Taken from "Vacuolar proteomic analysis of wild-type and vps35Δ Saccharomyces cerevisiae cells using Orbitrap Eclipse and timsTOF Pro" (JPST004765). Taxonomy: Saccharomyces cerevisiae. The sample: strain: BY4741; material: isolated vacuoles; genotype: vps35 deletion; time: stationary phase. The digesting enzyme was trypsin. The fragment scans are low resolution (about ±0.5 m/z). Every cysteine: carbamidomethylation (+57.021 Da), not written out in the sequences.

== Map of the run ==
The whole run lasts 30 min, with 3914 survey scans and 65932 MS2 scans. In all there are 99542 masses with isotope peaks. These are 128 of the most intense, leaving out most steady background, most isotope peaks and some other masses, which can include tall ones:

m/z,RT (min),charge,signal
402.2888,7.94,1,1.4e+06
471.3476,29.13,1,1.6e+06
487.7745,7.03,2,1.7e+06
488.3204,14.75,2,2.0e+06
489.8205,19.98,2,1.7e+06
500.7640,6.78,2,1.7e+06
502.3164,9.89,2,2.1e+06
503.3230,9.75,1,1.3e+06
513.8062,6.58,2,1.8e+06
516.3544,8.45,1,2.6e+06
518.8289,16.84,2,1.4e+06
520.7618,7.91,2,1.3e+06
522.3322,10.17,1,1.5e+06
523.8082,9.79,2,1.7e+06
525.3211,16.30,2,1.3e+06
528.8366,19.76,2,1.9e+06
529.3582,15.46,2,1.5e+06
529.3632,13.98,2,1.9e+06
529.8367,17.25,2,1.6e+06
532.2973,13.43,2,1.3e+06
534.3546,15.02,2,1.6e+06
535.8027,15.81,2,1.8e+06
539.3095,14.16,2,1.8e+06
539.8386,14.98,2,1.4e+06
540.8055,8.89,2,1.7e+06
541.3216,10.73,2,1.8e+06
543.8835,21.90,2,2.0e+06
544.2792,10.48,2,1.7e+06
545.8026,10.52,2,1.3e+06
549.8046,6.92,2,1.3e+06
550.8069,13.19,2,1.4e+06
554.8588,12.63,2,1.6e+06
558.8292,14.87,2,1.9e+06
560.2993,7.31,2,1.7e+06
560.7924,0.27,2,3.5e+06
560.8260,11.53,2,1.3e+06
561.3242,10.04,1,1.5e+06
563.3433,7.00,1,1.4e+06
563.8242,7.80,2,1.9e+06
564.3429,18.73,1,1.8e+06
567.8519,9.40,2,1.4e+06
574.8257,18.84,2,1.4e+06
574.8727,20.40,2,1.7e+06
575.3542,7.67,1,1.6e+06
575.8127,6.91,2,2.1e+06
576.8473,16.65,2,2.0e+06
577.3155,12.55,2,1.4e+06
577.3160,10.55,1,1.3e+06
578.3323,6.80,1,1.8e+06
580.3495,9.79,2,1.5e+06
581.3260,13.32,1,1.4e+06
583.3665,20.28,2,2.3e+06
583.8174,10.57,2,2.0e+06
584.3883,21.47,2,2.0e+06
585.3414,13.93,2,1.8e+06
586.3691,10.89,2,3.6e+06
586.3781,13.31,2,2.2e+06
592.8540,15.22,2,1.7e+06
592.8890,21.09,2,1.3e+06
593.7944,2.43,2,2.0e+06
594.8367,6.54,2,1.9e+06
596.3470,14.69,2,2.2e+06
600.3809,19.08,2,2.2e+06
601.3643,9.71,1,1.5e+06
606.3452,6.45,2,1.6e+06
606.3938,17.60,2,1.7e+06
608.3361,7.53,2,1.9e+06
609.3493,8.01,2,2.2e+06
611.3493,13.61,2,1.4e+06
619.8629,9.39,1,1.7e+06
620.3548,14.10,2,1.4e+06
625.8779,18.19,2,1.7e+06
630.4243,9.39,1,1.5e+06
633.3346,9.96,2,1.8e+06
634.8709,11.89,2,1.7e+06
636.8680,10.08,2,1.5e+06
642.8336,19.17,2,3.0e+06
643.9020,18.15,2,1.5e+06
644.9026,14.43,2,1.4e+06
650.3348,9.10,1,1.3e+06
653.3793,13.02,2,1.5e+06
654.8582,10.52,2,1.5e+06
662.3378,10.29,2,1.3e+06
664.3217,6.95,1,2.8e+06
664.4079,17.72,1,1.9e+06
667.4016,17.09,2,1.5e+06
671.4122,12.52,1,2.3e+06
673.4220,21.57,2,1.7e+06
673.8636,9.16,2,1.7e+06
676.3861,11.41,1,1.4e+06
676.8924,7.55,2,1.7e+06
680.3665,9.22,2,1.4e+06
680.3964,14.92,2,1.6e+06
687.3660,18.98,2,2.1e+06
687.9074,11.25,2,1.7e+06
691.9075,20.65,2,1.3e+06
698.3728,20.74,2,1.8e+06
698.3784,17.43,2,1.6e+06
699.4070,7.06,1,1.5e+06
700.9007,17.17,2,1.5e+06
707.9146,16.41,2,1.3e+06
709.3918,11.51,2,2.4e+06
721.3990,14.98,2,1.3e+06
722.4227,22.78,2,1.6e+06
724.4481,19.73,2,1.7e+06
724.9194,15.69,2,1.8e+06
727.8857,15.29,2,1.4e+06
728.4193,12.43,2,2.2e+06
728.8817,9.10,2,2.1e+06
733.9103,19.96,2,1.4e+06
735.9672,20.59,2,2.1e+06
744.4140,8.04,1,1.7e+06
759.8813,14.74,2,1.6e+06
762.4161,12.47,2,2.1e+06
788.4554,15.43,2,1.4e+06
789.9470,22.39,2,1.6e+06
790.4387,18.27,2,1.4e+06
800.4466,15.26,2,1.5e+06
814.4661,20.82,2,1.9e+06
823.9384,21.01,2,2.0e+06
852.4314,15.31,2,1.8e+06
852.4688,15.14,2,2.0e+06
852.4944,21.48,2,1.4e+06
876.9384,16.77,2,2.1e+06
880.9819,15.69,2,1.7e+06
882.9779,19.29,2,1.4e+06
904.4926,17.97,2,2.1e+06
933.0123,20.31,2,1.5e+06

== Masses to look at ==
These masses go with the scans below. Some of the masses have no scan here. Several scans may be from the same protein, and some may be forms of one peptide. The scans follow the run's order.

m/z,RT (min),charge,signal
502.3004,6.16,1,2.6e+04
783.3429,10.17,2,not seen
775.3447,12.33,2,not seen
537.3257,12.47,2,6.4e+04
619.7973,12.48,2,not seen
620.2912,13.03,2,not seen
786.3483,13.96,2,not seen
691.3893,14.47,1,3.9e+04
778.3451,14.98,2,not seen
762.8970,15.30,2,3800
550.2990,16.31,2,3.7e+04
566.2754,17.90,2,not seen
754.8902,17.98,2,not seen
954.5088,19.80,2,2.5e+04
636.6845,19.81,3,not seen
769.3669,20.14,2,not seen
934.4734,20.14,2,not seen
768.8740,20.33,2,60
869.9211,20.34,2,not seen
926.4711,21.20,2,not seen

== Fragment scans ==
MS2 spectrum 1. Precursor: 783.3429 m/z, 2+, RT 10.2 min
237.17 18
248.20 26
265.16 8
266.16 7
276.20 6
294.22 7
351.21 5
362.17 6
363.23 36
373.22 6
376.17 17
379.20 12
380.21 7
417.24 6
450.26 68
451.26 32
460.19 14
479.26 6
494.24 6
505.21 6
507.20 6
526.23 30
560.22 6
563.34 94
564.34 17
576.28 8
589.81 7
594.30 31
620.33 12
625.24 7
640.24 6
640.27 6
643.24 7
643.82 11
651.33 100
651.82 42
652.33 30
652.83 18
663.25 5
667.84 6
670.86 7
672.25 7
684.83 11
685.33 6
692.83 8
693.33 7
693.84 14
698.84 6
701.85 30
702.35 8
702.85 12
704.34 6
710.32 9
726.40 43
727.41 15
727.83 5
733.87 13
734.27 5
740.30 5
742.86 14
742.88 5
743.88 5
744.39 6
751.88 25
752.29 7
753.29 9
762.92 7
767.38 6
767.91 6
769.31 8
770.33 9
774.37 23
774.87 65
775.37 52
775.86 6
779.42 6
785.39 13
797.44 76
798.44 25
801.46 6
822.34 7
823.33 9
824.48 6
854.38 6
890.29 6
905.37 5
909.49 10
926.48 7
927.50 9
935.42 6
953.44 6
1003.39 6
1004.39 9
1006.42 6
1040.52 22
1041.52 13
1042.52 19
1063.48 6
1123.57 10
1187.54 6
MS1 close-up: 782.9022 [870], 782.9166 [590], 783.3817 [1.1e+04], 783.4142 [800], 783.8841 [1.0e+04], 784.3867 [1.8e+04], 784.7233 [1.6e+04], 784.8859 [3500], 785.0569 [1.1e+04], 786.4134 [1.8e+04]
Candidate sequences: {"YTNM[Oxidation]NEAYLSDTK": "very high"}
Source protein: Dipeptidyl aminopeptidase A (STE13, P33894)
Peak annotations:
- 237.17: a2
- 248.20: y2
- 265.16: b2
- 351.21: a3
- 362.17: b3-NH3
- 363.23: y3
- 379.20: b3
- 450.26: y4
- 526.23: b4
- 563.34: y5
- 564.34: y5 isotope
- 594.30: y10++
- 640.24: b5
- 651.33: y11++
- 701.85: y12++
- 726.40: y6
- 727.41: y6 isotope
- 752.29: b6-NH3
- 769.31: b6
- 774.37: precursor-H2O++
- 779.42: y7-H2O
- 797.44: y7
- 798.44: y7 isotope
- 822.34: b7-H2O
- 823.33: b7-NH3
- 824.48: b7-NH3 isotope
- 909.49: y8-NH3
- 926.48: y8
- 1003.39: b8
- 1040.52: y9
- 1041.52: y9 isotope
- 1187.54: y10

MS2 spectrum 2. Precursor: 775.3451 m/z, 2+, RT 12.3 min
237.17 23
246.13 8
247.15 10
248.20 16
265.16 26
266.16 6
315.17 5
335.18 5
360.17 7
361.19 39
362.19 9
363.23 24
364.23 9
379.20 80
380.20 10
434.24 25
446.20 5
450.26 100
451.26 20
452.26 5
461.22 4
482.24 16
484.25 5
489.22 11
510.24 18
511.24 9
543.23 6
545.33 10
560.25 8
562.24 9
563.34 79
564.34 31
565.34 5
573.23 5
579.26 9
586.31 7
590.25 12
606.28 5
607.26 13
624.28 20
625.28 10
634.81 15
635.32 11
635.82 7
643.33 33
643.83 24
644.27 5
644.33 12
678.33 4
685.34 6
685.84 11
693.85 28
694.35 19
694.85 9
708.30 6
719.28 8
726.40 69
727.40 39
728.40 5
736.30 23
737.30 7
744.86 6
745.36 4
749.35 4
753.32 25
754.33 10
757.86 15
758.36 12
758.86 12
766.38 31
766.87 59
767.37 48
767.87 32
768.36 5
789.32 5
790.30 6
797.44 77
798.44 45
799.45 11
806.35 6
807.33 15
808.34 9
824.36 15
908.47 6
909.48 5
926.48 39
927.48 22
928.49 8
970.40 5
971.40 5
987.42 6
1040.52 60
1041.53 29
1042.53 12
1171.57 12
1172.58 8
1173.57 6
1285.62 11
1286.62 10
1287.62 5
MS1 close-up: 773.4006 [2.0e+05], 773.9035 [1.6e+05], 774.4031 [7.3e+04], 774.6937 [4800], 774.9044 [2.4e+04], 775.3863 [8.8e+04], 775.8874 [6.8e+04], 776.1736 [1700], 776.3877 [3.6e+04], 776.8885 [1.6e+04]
Relative to scan 1, the neutral mass is about 16.00 Da lighter. Shared peaks include scan 1's y2, y3, y4, y5, y6, y7, y8 and y9. Shifted by that mass: scan 1's b4 to 510.24, b5 to 624.28, b6 to 753.32, b8 to 987.42, y10 to 1171.57.
Candidate sequences: {"YTNMNEAYLSDTK": "very high"}
Source protein: Dipeptidyl aminopeptidase A (STE13, P33894)
Peak annotations:
- 237.17: a2
- 247.15: b2-H2O
- 248.20: y2
- 265.16: b2
- 361.19: b3-H2O
- 363.23: y3
- 379.20: b3
- 380.20: b3 isotope
- 450.26: y4
- 451.26: y4 isotope
- 482.24: a4
- 510.24: b4
- 545.33: y5-H2O
- 563.34: y5
- 564.34: y5 isotope
- 586.31: y10++
- 606.28: b5-H2O
- 607.26: b5-NH3
- 624.28: b5
- 625.28: b5 isotope
- 643.33: y11++
- 693.85: y12++
- 708.30: y6-H2O
- 726.40: y6
- 727.40: y6 isotope
- 736.30: b6-NH3
- 737.30: b6-NH3 isotope
- 753.32: b6
- 754.33: b6 isotope
- 766.38: precursor-H2O++
- 797.44: y7
- 798.44: y7 isotope
- 806.35: b7-H2O
- 807.33: b7-NH3
- 808.34: b7-NH3 isotope
- 824.36: b7
- 908.47: y8-H2O
- 926.48: y8
- 927.48: y8 isotope
- 970.40: b8-NH3
- 987.42: b8
- 1040.52: y9
- 1041.53: y9 isotope
- 1171.57: y10
- 1172.58: y10 isotope
- 1285.62: y11
- 1286.62: y11 isotope

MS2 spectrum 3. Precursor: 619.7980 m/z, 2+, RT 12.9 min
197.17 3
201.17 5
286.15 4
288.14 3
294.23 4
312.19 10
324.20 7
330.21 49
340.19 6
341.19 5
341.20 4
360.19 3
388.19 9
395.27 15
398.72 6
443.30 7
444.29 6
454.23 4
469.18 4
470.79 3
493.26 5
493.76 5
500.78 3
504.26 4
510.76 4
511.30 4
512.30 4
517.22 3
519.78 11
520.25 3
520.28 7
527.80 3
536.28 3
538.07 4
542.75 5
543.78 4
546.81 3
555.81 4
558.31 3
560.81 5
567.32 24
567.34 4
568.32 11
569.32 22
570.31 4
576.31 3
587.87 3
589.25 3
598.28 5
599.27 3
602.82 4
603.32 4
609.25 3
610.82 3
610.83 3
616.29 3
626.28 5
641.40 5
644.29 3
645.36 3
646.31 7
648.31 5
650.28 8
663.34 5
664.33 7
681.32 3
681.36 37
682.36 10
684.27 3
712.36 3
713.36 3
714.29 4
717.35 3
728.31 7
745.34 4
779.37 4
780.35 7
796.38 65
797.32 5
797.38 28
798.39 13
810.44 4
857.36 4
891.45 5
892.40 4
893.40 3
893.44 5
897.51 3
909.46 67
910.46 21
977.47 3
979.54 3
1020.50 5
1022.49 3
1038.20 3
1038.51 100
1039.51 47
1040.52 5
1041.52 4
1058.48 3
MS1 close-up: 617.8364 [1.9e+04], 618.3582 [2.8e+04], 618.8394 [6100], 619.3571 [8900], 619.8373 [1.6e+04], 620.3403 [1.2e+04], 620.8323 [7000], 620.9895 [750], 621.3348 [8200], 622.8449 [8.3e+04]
Candidate sequences: {"TVELDNGDTFK": "very high"}
Source protein: Dipeptidyl aminopeptidase A (STE13, P33894)
Peak annotations:
- 201.17: b2
- 294.23: y2
- 312.19: b3-H2O
- 330.21: b3
- 395.27: y3
- 443.30: b4
- 493.26: y4-NH3
- 519.78: y9++
- 558.31: b5
- 567.32: y5
- 569.32: y10++
- 663.34: y6-H2O
- 664.33: y6-NH3
- 681.36: y6
- 682.36: y6 isotope
- 712.36: b7-NH3
- 779.37: y7-NH3
- 796.38: y7
- 797.32: y7 isotope
- 891.45: y8-H2O
- 909.46: y8
- 910.46: y8 isotope
- 1020.50: y9-H2O
- 1038.51: y9
- 1039.51: y9 isotope

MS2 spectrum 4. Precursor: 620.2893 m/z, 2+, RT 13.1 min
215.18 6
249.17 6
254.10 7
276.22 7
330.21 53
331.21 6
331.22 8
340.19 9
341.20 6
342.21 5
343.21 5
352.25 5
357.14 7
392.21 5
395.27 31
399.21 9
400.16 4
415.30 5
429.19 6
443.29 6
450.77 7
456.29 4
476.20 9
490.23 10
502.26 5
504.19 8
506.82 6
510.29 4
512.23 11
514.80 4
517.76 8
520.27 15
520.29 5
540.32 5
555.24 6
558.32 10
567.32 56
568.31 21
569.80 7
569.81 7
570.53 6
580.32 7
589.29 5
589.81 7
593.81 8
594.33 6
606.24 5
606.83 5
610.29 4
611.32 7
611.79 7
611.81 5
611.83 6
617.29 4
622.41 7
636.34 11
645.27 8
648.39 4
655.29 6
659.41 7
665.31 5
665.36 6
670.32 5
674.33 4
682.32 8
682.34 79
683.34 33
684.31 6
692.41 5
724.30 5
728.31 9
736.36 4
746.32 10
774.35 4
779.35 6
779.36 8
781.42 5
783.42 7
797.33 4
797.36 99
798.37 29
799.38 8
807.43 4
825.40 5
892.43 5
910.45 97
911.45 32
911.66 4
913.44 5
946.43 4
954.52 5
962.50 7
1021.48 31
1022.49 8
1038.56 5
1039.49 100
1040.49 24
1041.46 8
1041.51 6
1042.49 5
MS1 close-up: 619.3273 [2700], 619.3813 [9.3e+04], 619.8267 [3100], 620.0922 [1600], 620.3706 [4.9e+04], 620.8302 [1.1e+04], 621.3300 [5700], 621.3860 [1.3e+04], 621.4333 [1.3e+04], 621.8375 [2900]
Against scan 3, the neutral mass is about 0.98 Da heavier. Recurring here: that scan's b3, b4, b5, y3, y5 and y9++.
Candidate sequences: {"TVELDN[Deamidated]GDTFK": "high"}
Source protein: Dipeptidyl aminopeptidase A (STE13, P33894)
Peak annotations:
- 276.22: y2-H2O
- 330.21: b3
- 395.27: y3
- 399.21: y7++
- 415.30: a4
- 443.29: b4
- 510.29: y4
- 520.27: y9++
- 540.32: b5-H2O
- 558.32: b5
- 567.32: y5
- 568.31: y5 isotope
- 655.29: b6-H2O
- 665.31: y6-NH3
- 682.34: y6
- 683.34: y6 isotope
- 779.36: y7-H2O
- 797.36: y7
- 798.37: y7 isotope
- 892.43: y8-H2O
- 910.45: y8
- 911.45: y8 isotope
- 946.43: b9
- 1039.49: y9
- 1040.49: y9 isotope

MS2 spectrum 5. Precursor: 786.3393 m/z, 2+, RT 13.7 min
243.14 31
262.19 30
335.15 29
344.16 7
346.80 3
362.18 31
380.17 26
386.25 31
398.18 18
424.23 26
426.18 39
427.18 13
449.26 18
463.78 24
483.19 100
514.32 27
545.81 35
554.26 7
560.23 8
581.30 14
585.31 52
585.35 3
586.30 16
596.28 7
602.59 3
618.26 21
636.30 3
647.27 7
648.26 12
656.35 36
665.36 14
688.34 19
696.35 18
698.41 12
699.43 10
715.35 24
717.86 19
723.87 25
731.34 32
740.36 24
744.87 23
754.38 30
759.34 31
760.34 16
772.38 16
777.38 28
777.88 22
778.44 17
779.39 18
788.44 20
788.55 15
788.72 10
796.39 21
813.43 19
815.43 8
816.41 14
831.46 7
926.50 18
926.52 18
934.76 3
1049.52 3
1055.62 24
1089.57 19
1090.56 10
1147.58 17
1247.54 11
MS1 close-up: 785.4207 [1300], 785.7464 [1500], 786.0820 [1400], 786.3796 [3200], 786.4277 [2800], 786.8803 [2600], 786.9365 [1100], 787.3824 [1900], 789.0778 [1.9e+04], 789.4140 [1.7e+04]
Candidate sequences: {"M[Oxidation]DYGYIDIHADSR": "very high"}
Source protein: Dipeptidyl aminopeptidase A (STE13, P33894)
Peak annotations:
- 262.19: y2
- 398.18: a3
- 426.18: b3
- 427.18: b3 isotope
- 463.78: y8++
- 483.19: b4
- 585.31: y5
- 618.26: a5
- 698.41: y6
- 759.34: b6
- 760.34: b6 isotope
- 777.38: precursor-H2O++
- 796.39: y7-NH3
- 813.43: y7
- 926.52: y8
- 1089.57: y9
- 1090.56: y9 isotope

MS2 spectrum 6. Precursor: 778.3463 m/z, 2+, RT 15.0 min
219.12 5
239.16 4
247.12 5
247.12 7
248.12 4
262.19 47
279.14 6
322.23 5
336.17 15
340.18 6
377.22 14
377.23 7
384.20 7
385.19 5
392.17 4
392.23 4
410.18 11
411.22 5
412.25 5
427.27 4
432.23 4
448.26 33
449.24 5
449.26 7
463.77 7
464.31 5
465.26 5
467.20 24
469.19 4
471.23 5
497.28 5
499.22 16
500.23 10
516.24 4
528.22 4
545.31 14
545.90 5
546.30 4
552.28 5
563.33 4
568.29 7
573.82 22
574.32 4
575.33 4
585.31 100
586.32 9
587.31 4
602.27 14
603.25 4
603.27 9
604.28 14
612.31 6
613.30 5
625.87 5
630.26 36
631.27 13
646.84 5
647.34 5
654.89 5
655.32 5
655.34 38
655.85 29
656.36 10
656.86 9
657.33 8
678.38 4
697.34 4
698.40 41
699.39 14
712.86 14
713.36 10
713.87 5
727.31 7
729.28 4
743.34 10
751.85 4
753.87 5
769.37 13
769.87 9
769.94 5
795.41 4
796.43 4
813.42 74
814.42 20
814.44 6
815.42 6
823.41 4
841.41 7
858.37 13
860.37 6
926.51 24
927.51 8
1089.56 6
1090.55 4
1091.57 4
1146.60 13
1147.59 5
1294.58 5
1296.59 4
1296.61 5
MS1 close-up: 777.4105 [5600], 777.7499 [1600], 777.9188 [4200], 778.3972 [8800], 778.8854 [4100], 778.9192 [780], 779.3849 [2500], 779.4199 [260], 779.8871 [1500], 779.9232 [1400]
Relative to scan 5, the neutral mass is about 15.99 Da lighter. The peaks in common include that scan's y2, y5, y6, y7, y8, y8++ and y9. Moved by the same mass: that scan's b3 to 410.18, b4 to 467.20, b6 to 743.34.
Candidate sequences: {"MDYGYIDIHADSR": "very high"}
Source protein: Dipeptidyl aminopeptidase A (STE13, P33894)
Peak annotations:
- 219.12: a2
- 247.12: b2
- 262.19: y2
- 377.22: y3
- 392.17: b3-H2O
- 410.18: b3
- 448.26: y4
- 463.77: y8++
- 467.20: b4
- 545.31: y9++
- 568.29: y5-NH3
- 573.82: y10++
- 585.31: y5
- 586.32: y5 isotope
- 602.27: a5
- 612.31: b5-H2O
- 630.26: b5
- 631.27: b5 isotope
- 655.34: y11++
- 698.40: y6
- 699.39: y6 isotope
- 712.86: y12++
- 743.34: b6
- 769.37: precursor-H2O++
- 795.41: y7-H2O
- 796.43: y7-NH3
- 813.42: y7
- 814.42: y7 isotope
- 858.37: b7
- 926.51: y8
- 927.51: y8 isotope
- 1089.56: y9
- 1146.60: y10
- 1147.59: y10 isotope
- 1294.58: b11

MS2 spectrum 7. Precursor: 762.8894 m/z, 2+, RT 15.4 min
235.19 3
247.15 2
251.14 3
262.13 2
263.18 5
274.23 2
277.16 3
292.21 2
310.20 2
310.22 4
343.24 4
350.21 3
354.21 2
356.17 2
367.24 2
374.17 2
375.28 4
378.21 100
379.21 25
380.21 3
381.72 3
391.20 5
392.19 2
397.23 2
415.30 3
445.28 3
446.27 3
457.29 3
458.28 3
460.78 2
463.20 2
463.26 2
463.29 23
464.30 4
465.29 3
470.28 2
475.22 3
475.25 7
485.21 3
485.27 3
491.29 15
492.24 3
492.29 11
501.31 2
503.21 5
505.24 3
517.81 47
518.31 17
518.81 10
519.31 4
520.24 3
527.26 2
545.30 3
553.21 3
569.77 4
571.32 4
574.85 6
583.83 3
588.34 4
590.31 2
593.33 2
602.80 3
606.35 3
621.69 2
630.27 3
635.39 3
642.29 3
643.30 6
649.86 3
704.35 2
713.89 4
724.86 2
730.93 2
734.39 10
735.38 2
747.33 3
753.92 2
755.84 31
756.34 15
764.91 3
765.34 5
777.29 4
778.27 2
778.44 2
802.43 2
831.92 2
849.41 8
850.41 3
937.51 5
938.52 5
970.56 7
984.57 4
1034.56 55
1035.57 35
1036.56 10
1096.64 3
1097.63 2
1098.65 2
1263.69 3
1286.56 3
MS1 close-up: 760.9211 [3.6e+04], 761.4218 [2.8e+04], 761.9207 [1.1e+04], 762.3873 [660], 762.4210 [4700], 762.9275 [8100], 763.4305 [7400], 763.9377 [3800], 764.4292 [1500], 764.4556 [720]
Candidate sequences: {"VYDIPSSQM[Oxidation]LTVR": "very high"}
Source protein: Dipeptidyl aminopeptidase A (STE13, P33894)
Peak annotations:
- 235.19: a2
- 263.18: b2
- 274.23: y2
- 350.21: a3
- 375.28: y3
- 378.21: b3
- 379.21: b3 isotope
- 463.29: a4
- 491.29: b4
- 492.24: b4 isotope
- 517.81: y9++
- 588.34: b5
- 635.39: y5
- 734.39: a7
- 937.51: y8
- 1034.56: y9
- 1035.57: y9 isotope

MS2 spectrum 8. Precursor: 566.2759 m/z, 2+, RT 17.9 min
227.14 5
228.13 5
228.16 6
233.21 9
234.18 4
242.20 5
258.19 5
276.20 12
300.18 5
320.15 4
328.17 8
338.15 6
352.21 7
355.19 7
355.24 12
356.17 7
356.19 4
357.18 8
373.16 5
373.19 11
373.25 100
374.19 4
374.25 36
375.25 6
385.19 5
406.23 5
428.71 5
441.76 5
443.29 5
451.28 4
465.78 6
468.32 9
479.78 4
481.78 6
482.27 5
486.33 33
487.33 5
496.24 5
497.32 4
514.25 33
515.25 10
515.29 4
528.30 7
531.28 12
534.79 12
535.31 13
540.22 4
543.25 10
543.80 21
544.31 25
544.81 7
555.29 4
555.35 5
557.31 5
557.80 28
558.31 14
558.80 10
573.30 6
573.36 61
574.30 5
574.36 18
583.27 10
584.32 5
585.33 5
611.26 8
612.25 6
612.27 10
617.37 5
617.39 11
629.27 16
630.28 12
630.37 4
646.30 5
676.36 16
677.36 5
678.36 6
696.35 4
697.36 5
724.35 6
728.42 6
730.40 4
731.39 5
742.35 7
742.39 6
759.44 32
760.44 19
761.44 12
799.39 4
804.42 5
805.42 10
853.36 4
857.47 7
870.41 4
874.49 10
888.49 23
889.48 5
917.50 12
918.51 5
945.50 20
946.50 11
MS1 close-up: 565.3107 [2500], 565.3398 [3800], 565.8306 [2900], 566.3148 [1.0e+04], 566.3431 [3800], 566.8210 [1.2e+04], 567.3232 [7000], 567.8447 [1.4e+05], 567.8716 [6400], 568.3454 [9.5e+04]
Candidate sequences: {"WGEWSLPEK": "very high"}
Source protein: Dipeptidyl aminopeptidase A (STE13, P33894)
Peak annotations:
- 258.19: y2-H2O
- 276.20: y2
- 355.24: y3-H2O or b3-H2O
- 373.25: y3
- 374.19: y3 isotope
- 468.32: y4-H2O
- 486.33: y4
- 487.33: y4 isotope
- 531.28: a4
- 555.35: y5-H2O
- 573.36: y5
- 574.30: y5 isotope
- 646.30: b5
- 759.44: y6
- 760.44: y6 isotope
- 888.49: y7
- 889.48: y7 isotope
- 945.50: y8
- 946.50: y8 isotope

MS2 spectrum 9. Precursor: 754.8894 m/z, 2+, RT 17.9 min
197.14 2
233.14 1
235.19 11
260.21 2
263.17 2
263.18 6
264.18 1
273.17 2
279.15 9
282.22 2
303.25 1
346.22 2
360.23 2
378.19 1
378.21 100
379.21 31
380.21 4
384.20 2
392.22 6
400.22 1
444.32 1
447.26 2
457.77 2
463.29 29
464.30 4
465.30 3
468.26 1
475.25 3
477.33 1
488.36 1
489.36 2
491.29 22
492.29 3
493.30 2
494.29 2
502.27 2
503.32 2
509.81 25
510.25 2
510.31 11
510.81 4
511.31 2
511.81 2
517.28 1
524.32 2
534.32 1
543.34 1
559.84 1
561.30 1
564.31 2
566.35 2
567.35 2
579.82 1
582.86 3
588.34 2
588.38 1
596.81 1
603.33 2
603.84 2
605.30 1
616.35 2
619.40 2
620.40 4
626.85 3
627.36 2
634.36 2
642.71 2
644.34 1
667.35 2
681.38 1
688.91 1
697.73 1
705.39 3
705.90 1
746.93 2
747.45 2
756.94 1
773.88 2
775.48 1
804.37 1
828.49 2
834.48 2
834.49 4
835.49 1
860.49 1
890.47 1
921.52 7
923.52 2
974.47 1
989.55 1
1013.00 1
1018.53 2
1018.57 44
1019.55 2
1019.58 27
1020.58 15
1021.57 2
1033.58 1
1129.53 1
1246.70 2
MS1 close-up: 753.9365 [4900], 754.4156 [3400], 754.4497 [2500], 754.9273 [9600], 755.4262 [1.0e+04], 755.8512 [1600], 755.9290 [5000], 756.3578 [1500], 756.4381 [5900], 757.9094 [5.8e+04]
Against scan 7, the neutral mass is about 16.00 Da lighter. The peaks in common include scan 7's b2, b3 and b4. Moved by the same mass, divided by the ion's charge: that scan's y8 to 921.52, y9 to 1018.57, y9++ to 509.81.
Candidate sequences: {"VYDIPSSQMLTVR": "high"}
Source protein: Dipeptidyl aminopeptidase A (STE13, P33894)
Peak annotations:
- 235.19: a2
- 263.18: b2
- 360.23: b3-H2O
- 378.21: b3
- 379.21: b3 isotope
- 463.29: a4
- 491.29: b4
- 492.29: b4 isotope
- 509.81: y9++
- 705.39: y12++
- 747.45: y6
- 834.49: y7
- 835.49: y7 isotope
- 921.52: y8
- 1018.57: y9
- 1019.55: y9 isotope

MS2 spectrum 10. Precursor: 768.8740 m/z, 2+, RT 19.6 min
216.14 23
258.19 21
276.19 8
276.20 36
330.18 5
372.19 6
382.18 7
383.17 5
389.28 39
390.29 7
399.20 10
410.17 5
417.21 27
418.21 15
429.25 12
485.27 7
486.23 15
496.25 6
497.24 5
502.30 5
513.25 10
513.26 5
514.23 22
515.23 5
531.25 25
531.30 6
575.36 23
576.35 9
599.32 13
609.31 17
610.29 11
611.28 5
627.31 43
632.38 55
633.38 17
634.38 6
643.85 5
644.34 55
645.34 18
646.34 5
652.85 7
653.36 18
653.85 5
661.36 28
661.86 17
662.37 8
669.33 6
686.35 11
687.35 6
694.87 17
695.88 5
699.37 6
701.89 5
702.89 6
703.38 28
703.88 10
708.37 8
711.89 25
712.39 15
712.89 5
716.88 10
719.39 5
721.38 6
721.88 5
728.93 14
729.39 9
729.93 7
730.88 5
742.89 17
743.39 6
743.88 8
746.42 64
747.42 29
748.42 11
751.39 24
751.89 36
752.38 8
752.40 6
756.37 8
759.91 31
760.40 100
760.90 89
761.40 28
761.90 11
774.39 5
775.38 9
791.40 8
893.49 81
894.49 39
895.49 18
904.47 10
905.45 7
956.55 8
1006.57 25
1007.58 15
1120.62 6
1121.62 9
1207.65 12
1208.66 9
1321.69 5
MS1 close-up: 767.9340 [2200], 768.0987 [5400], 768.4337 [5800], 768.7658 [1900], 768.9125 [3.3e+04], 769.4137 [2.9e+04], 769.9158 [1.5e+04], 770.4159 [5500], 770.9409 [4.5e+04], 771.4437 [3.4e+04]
Candidate sequences: {"NTNSNLFNGWIEK": "very high"}
Source protein: Dipeptidyl aminopeptidase A (STE13, P33894)
Peak annotations:
- 216.14: b2
- 258.19: y2-H2O
- 276.20: y2
- 330.18: b3
- 372.19: y3-NH3
- 389.28: y3
- 390.29: y3 isotope
- 399.20: b4-H2O
- 417.21: b4
- 513.25: b5-H2O
- 514.23: b5-NH3
- 515.23: b5-NH3 isotope
- 531.25: b5
- 575.36: y4
- 576.35: y4 isotope
- 627.31: b6-NH3
- 632.38: y5
- 633.38: y5 isotope
- 644.34: b6
- 645.34: b6 isotope
- 661.36: y11++
- 711.89: y12++
- 729.39: y6-NH3
- 746.42: y6
- 747.42: y6 isotope
- 759.91: precursor-H2O++
- 774.39: b7-NH3
- 791.40: b7
- 893.49: y7
- 894.49: y7 isotope
- 905.45: b8
- 1006.57: y8
- 1007.58: y8 isotope
- 1120.62: y9
- 1207.65: y10
- 1208.66: y10 isotope
- 1321.69: y11

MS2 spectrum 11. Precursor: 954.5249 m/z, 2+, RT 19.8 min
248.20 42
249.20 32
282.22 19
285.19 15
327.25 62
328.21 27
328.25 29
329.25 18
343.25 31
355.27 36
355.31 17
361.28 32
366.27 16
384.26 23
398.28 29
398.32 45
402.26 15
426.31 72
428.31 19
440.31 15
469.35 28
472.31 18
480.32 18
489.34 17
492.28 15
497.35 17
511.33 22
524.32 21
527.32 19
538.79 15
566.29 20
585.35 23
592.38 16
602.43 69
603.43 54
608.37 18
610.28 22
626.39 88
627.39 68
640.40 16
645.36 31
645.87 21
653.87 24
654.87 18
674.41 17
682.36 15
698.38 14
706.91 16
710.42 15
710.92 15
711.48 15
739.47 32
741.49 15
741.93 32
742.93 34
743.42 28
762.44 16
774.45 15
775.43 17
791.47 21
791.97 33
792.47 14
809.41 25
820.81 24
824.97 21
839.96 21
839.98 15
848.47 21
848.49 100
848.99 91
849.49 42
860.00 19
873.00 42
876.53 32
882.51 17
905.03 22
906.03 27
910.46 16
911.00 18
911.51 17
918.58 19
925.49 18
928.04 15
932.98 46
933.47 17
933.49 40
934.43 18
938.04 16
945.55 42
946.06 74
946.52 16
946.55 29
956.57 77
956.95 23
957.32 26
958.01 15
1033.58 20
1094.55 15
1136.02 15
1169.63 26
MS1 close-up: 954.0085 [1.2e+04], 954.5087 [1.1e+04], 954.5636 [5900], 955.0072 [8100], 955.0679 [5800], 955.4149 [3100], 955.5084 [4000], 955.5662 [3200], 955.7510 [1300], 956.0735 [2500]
Candidate sequences: {"VLNVAEIHDDSILQLTK": "very high"}
Source protein: Dipeptidyl aminopeptidase A (STE13, P33894)
Peak annotations:
- 248.20: y2
- 327.25: b3
- 361.28: y3
- 398.32: a4
- 426.31: b4
- 469.35: a5
- 472.31: y4-NH3
- 480.32: b5-NH3
- 489.34: y4
- 497.35: b5
- 585.35: y5-NH3 or y10++
- 602.43: y5
- 608.37: b6-H2O
- 626.39: b6
- 711.48: a7
- 739.47: b7
- 741.93: y13++
- 791.47: y14++
- 848.49: y15++
- 876.53: b8
- 905.03: y16++
- 945.55: precursor-H2O++
- 1169.63: y10

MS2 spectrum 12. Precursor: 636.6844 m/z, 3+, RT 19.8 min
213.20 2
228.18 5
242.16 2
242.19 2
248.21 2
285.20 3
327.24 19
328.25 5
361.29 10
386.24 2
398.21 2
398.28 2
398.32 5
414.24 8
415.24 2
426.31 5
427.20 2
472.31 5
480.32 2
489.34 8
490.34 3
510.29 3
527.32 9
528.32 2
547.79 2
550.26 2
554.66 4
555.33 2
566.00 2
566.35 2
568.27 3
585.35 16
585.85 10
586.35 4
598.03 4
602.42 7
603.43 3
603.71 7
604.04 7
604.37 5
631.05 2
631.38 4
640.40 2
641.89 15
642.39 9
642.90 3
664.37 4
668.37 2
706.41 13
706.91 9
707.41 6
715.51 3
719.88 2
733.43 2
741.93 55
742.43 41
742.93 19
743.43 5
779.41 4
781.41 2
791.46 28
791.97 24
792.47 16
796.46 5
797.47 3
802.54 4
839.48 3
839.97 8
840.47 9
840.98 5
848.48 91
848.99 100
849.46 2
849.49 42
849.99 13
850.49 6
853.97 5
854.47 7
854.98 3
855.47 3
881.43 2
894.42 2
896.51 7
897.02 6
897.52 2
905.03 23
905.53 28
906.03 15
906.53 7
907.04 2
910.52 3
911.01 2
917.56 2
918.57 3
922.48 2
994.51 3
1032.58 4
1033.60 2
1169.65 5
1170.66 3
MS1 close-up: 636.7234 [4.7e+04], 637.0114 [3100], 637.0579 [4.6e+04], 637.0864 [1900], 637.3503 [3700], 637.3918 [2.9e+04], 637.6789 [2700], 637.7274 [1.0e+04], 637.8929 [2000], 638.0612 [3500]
The same neutral mass as scan 11, in a different charge state and at about the same time. The peaks in common include that scan's y3, y4, y5, y10, y13++, y14++, y15++ and y16++.
Candidate sequences: {"VLNVAEIHDDSILQLTK": "very high"}
Source protein: Dipeptidyl aminopeptidase A (STE13, P33894)
Peak annotations:
- 248.21: y2
- 327.24: b3
- 361.29: y3
- 426.31: b4
- 427.20: b4 isotope
- 480.32: b5-NH3
- 489.34: y4
- 490.34: y4 isotope
- 585.35: y10++ or y5-NH3
- 602.42: y5
- 603.43: y5 isotope
- 641.89: y11++
- 706.41: y12++
- 715.51: y6
- 741.93: y13++
- 791.46: y14++
- 802.54: y7
- 848.48: y15++
- 905.03: y16++
- 917.56: y8
- 1032.58: y9
- 1033.60: y9 isotope
- 1169.65: y10
- 1170.66: y10 isotope

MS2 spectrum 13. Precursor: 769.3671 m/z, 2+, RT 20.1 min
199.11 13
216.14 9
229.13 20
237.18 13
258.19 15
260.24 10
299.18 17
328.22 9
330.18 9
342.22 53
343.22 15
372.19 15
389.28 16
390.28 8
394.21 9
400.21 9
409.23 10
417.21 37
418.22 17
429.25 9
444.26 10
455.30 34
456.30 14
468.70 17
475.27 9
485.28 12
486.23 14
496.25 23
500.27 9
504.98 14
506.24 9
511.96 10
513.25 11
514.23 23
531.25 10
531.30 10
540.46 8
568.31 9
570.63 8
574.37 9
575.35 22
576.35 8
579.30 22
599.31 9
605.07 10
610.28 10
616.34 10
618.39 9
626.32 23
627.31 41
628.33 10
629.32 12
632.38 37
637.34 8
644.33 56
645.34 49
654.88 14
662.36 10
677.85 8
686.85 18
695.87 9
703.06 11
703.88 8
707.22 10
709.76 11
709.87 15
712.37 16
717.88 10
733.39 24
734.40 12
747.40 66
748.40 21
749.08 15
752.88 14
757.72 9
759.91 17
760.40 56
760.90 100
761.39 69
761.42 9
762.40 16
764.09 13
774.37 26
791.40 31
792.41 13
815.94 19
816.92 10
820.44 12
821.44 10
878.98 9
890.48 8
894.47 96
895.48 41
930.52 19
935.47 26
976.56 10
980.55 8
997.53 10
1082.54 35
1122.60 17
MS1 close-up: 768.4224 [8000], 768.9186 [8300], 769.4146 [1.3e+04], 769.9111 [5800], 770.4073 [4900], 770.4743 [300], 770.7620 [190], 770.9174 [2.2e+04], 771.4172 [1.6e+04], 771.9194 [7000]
Compared with scan 10, the neutral mass is about 0.99 Da heavier. Shared peaks include scan 10's b3, b4, b5, b6, b7, y3, y4 and y5.
Candidate sequences: {"NTNSNLFN[Deamidated]GWIEK": "high"}
Source protein: Dipeptidyl aminopeptidase A (STE13, P33894)
Peak annotations:
- 199.11: b2-NH3
- 216.14: b2
- 258.19: y2-H2O
- 330.18: b3
- 389.28: y3
- 400.21: b4-NH3
- 417.21: b4
- 513.25: b5-H2O
- 514.23: b5-NH3
- 531.25: b5
- 575.35: y4
- 576.35: y4 isotope
- 626.32: b6-H2O
- 627.31: b6-NH3
- 628.33: b6-NH3 isotope
- 632.38: y5
- 644.33: b6
- 747.40: y6
- 748.40: y6 isotope
- 760.40: precursor-H2O++
- 774.37: b7-NH3
- 791.40: b7
- 792.41: b7 isotope
- 894.47: y7
- 895.48: y7 isotope

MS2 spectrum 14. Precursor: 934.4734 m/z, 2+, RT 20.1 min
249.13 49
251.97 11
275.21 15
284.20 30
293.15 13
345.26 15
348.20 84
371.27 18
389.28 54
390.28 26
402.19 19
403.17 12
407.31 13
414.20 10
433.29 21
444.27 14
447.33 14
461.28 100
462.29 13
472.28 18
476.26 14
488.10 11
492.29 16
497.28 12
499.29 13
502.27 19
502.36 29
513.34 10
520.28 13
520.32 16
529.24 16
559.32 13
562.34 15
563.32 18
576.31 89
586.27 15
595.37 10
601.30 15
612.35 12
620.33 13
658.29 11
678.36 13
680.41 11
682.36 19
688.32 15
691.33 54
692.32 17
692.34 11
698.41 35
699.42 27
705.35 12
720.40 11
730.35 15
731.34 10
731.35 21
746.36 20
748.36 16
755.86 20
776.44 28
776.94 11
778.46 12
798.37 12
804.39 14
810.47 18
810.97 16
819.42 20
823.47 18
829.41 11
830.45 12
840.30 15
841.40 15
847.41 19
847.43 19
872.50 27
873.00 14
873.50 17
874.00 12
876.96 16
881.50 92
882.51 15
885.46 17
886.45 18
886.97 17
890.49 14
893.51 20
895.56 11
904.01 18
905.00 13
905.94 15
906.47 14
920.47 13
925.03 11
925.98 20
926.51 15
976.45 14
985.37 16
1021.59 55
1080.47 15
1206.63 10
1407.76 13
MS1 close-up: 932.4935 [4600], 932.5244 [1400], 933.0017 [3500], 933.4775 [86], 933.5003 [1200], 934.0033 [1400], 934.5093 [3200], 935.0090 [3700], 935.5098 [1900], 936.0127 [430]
Candidate sequences: {"TM[Oxidation]VLDDGVEINYIEIK": "very high"}
Source protein: Dipeptidyl aminopeptidase A (STE13, P33894)
Peak annotations:
- 249.13: b2
- 348.20: b3
- 371.27: y3-H2O
- 389.28: y3
- 433.29: a4
- 461.28: b4
- 462.29: b4 isotope
- 502.36: y4
- 576.31: b5
- 691.33: b6
- 692.32: b6 isotope
- 720.40: a7
- 730.35: b7-H2O
- 748.36: b7
- 810.47: y14++
- 829.41: b8-H2O
- 847.41: b8
- 976.45: b9
- 1021.59: y8
- 1407.76: y12

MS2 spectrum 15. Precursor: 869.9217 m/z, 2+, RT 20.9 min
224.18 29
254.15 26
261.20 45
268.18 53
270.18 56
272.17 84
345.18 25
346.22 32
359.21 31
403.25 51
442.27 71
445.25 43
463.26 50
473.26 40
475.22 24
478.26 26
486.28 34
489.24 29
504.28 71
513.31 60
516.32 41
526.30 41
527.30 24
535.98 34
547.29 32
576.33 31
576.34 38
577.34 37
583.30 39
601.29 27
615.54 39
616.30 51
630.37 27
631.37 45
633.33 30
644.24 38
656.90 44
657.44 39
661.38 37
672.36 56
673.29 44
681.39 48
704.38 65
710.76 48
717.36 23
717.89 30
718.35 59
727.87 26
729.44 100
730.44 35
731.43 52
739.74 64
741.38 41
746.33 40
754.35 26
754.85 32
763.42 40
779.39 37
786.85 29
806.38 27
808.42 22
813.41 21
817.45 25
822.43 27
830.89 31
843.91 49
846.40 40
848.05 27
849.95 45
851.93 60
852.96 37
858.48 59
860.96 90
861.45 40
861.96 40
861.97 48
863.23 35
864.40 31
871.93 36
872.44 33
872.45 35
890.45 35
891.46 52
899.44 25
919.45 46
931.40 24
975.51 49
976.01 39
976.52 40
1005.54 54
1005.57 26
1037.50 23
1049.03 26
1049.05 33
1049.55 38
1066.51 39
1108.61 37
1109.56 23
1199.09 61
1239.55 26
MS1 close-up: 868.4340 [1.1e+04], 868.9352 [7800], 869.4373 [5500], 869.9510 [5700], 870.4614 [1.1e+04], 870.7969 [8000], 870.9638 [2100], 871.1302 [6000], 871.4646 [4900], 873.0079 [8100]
Candidate sequences: {"QLFDETFEVNLGGNR": "very high"}
Source protein: Dipeptidyl aminopeptidase A (STE13, P33894)
Peak annotations:
- 224.18: b2-H2O
- 346.22: y3
- 403.25: y4
- 486.28: b4-H2O
- 504.28: b4
- 516.32: y5
- 616.30: b5-NH3
- 630.37: y6
- 633.33: b5
- 717.36: b6-NH3
- 729.44: y7
- 730.44: y7 isotope
- 806.38: y14++
- 858.48: y8
- 860.96: precursor-H2O++
- 1005.54: y9
- 1109.56: b9

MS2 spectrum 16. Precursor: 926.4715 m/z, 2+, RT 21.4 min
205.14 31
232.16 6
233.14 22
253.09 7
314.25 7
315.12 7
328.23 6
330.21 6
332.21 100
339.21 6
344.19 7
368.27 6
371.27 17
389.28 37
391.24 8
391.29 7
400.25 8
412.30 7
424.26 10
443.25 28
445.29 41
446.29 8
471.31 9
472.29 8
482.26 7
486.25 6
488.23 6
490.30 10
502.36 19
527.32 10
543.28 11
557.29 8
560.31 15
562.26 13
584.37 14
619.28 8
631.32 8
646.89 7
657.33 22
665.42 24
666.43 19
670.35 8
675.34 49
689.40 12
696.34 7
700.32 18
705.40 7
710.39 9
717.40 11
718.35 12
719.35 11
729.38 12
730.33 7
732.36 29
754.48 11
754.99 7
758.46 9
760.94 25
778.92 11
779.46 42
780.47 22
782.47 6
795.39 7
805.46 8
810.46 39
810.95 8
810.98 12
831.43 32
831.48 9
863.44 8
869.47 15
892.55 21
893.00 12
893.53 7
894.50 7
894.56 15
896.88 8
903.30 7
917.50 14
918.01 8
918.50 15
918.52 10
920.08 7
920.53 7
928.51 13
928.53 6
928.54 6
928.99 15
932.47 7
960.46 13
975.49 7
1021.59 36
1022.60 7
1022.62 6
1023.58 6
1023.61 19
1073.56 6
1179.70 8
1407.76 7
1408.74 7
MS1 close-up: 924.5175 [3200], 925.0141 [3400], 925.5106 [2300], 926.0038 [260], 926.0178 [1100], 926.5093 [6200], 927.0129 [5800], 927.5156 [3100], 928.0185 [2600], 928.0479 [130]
Relative to scan 14, the neutral mass is about 16.00 Da lighter. Recurring here: scan 14's y3, y4, y8, y12 and y14++. Moved by the same mass: that scan's b2 to 233.14, b3 to 332.21, b4 to 445.29, b5 to 560.31, b6 to 675.34.
Candidate sequences: {"TMVLDDGVEINYIEIK": "very high"}
Source protein: Dipeptidyl aminopeptidase A (STE13, P33894)
Peak annotations:
- 205.14: a2
- 233.14: b2
- 314.25: b3-H2O
- 332.21: b3
- 371.27: y3-H2O
- 389.28: y3
- 445.29: b4
- 446.29: b4 isotope
- 502.36: y4
- 560.31: b5
- 646.89: y11++
- 657.33: b6-H2O
- 665.42: y5
- 675.34: b6
- 732.36: b7
- 760.94: y13++
- 779.46: y6
- 780.47: y6 isotope
- 810.46: y14++
- 831.43: b8
- 892.55: y7
- 917.50: precursor-H2O++
- 932.47: a9
- 960.46: b9
- 1021.59: y8
- 1022.60: y8 isotope
- 1073.56: b10
- 1407.76: y12
- 1408.74: y12 isotope

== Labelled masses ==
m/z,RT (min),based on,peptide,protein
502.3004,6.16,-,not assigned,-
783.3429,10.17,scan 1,YTNM[Oxidation]NEAYLSDTK,STE13
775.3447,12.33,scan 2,YTNMNEAYLSDTK,STE13
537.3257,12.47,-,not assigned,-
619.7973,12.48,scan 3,TVELDNGDTFK,STE13
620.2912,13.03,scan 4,TVELDN[Deamidated]GDTFK,STE13
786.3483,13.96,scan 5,M[Oxidation]DYGYIDIHADSR,STE13
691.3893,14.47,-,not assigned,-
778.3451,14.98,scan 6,MDYGYIDIHADSR,STE13
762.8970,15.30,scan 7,VYDIPSSQM[Oxidation]LTVR,STE13
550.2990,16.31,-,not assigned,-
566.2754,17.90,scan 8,WGEWSLPEK,STE13
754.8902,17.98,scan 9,VYDIPSSQMLTVR,STE13
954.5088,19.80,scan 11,VLNVAEIHDDSILQLTK,STE13
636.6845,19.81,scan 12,VLNVAEIHDDSILQLTK,STE13
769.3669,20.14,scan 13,NTNSNLFN[Deamidated]GWIEK,STE13
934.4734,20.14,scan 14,TM[Oxidation]VLDDGVEINYIEIK,STE13
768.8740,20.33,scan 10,NTNSNLFNGWIEK,STE13
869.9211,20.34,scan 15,QLFDETFEVNLGGNR,STE13
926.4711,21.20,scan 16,TMVLDDGVEINYIEIK,STE13

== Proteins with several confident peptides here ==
- Scans 1, 2, 3, 4, 5, 6, 7, 8, 9, 10, 11, 12, 13, 14, 15 and 16: 9 peptides of Dipeptidyl aminopeptidase A (STE13, P33894). These scans cover residues 109-117, 217-231, 389-401, 466-491, 507-519, 632-648, 668-683 and 794-804 of its 931 residues.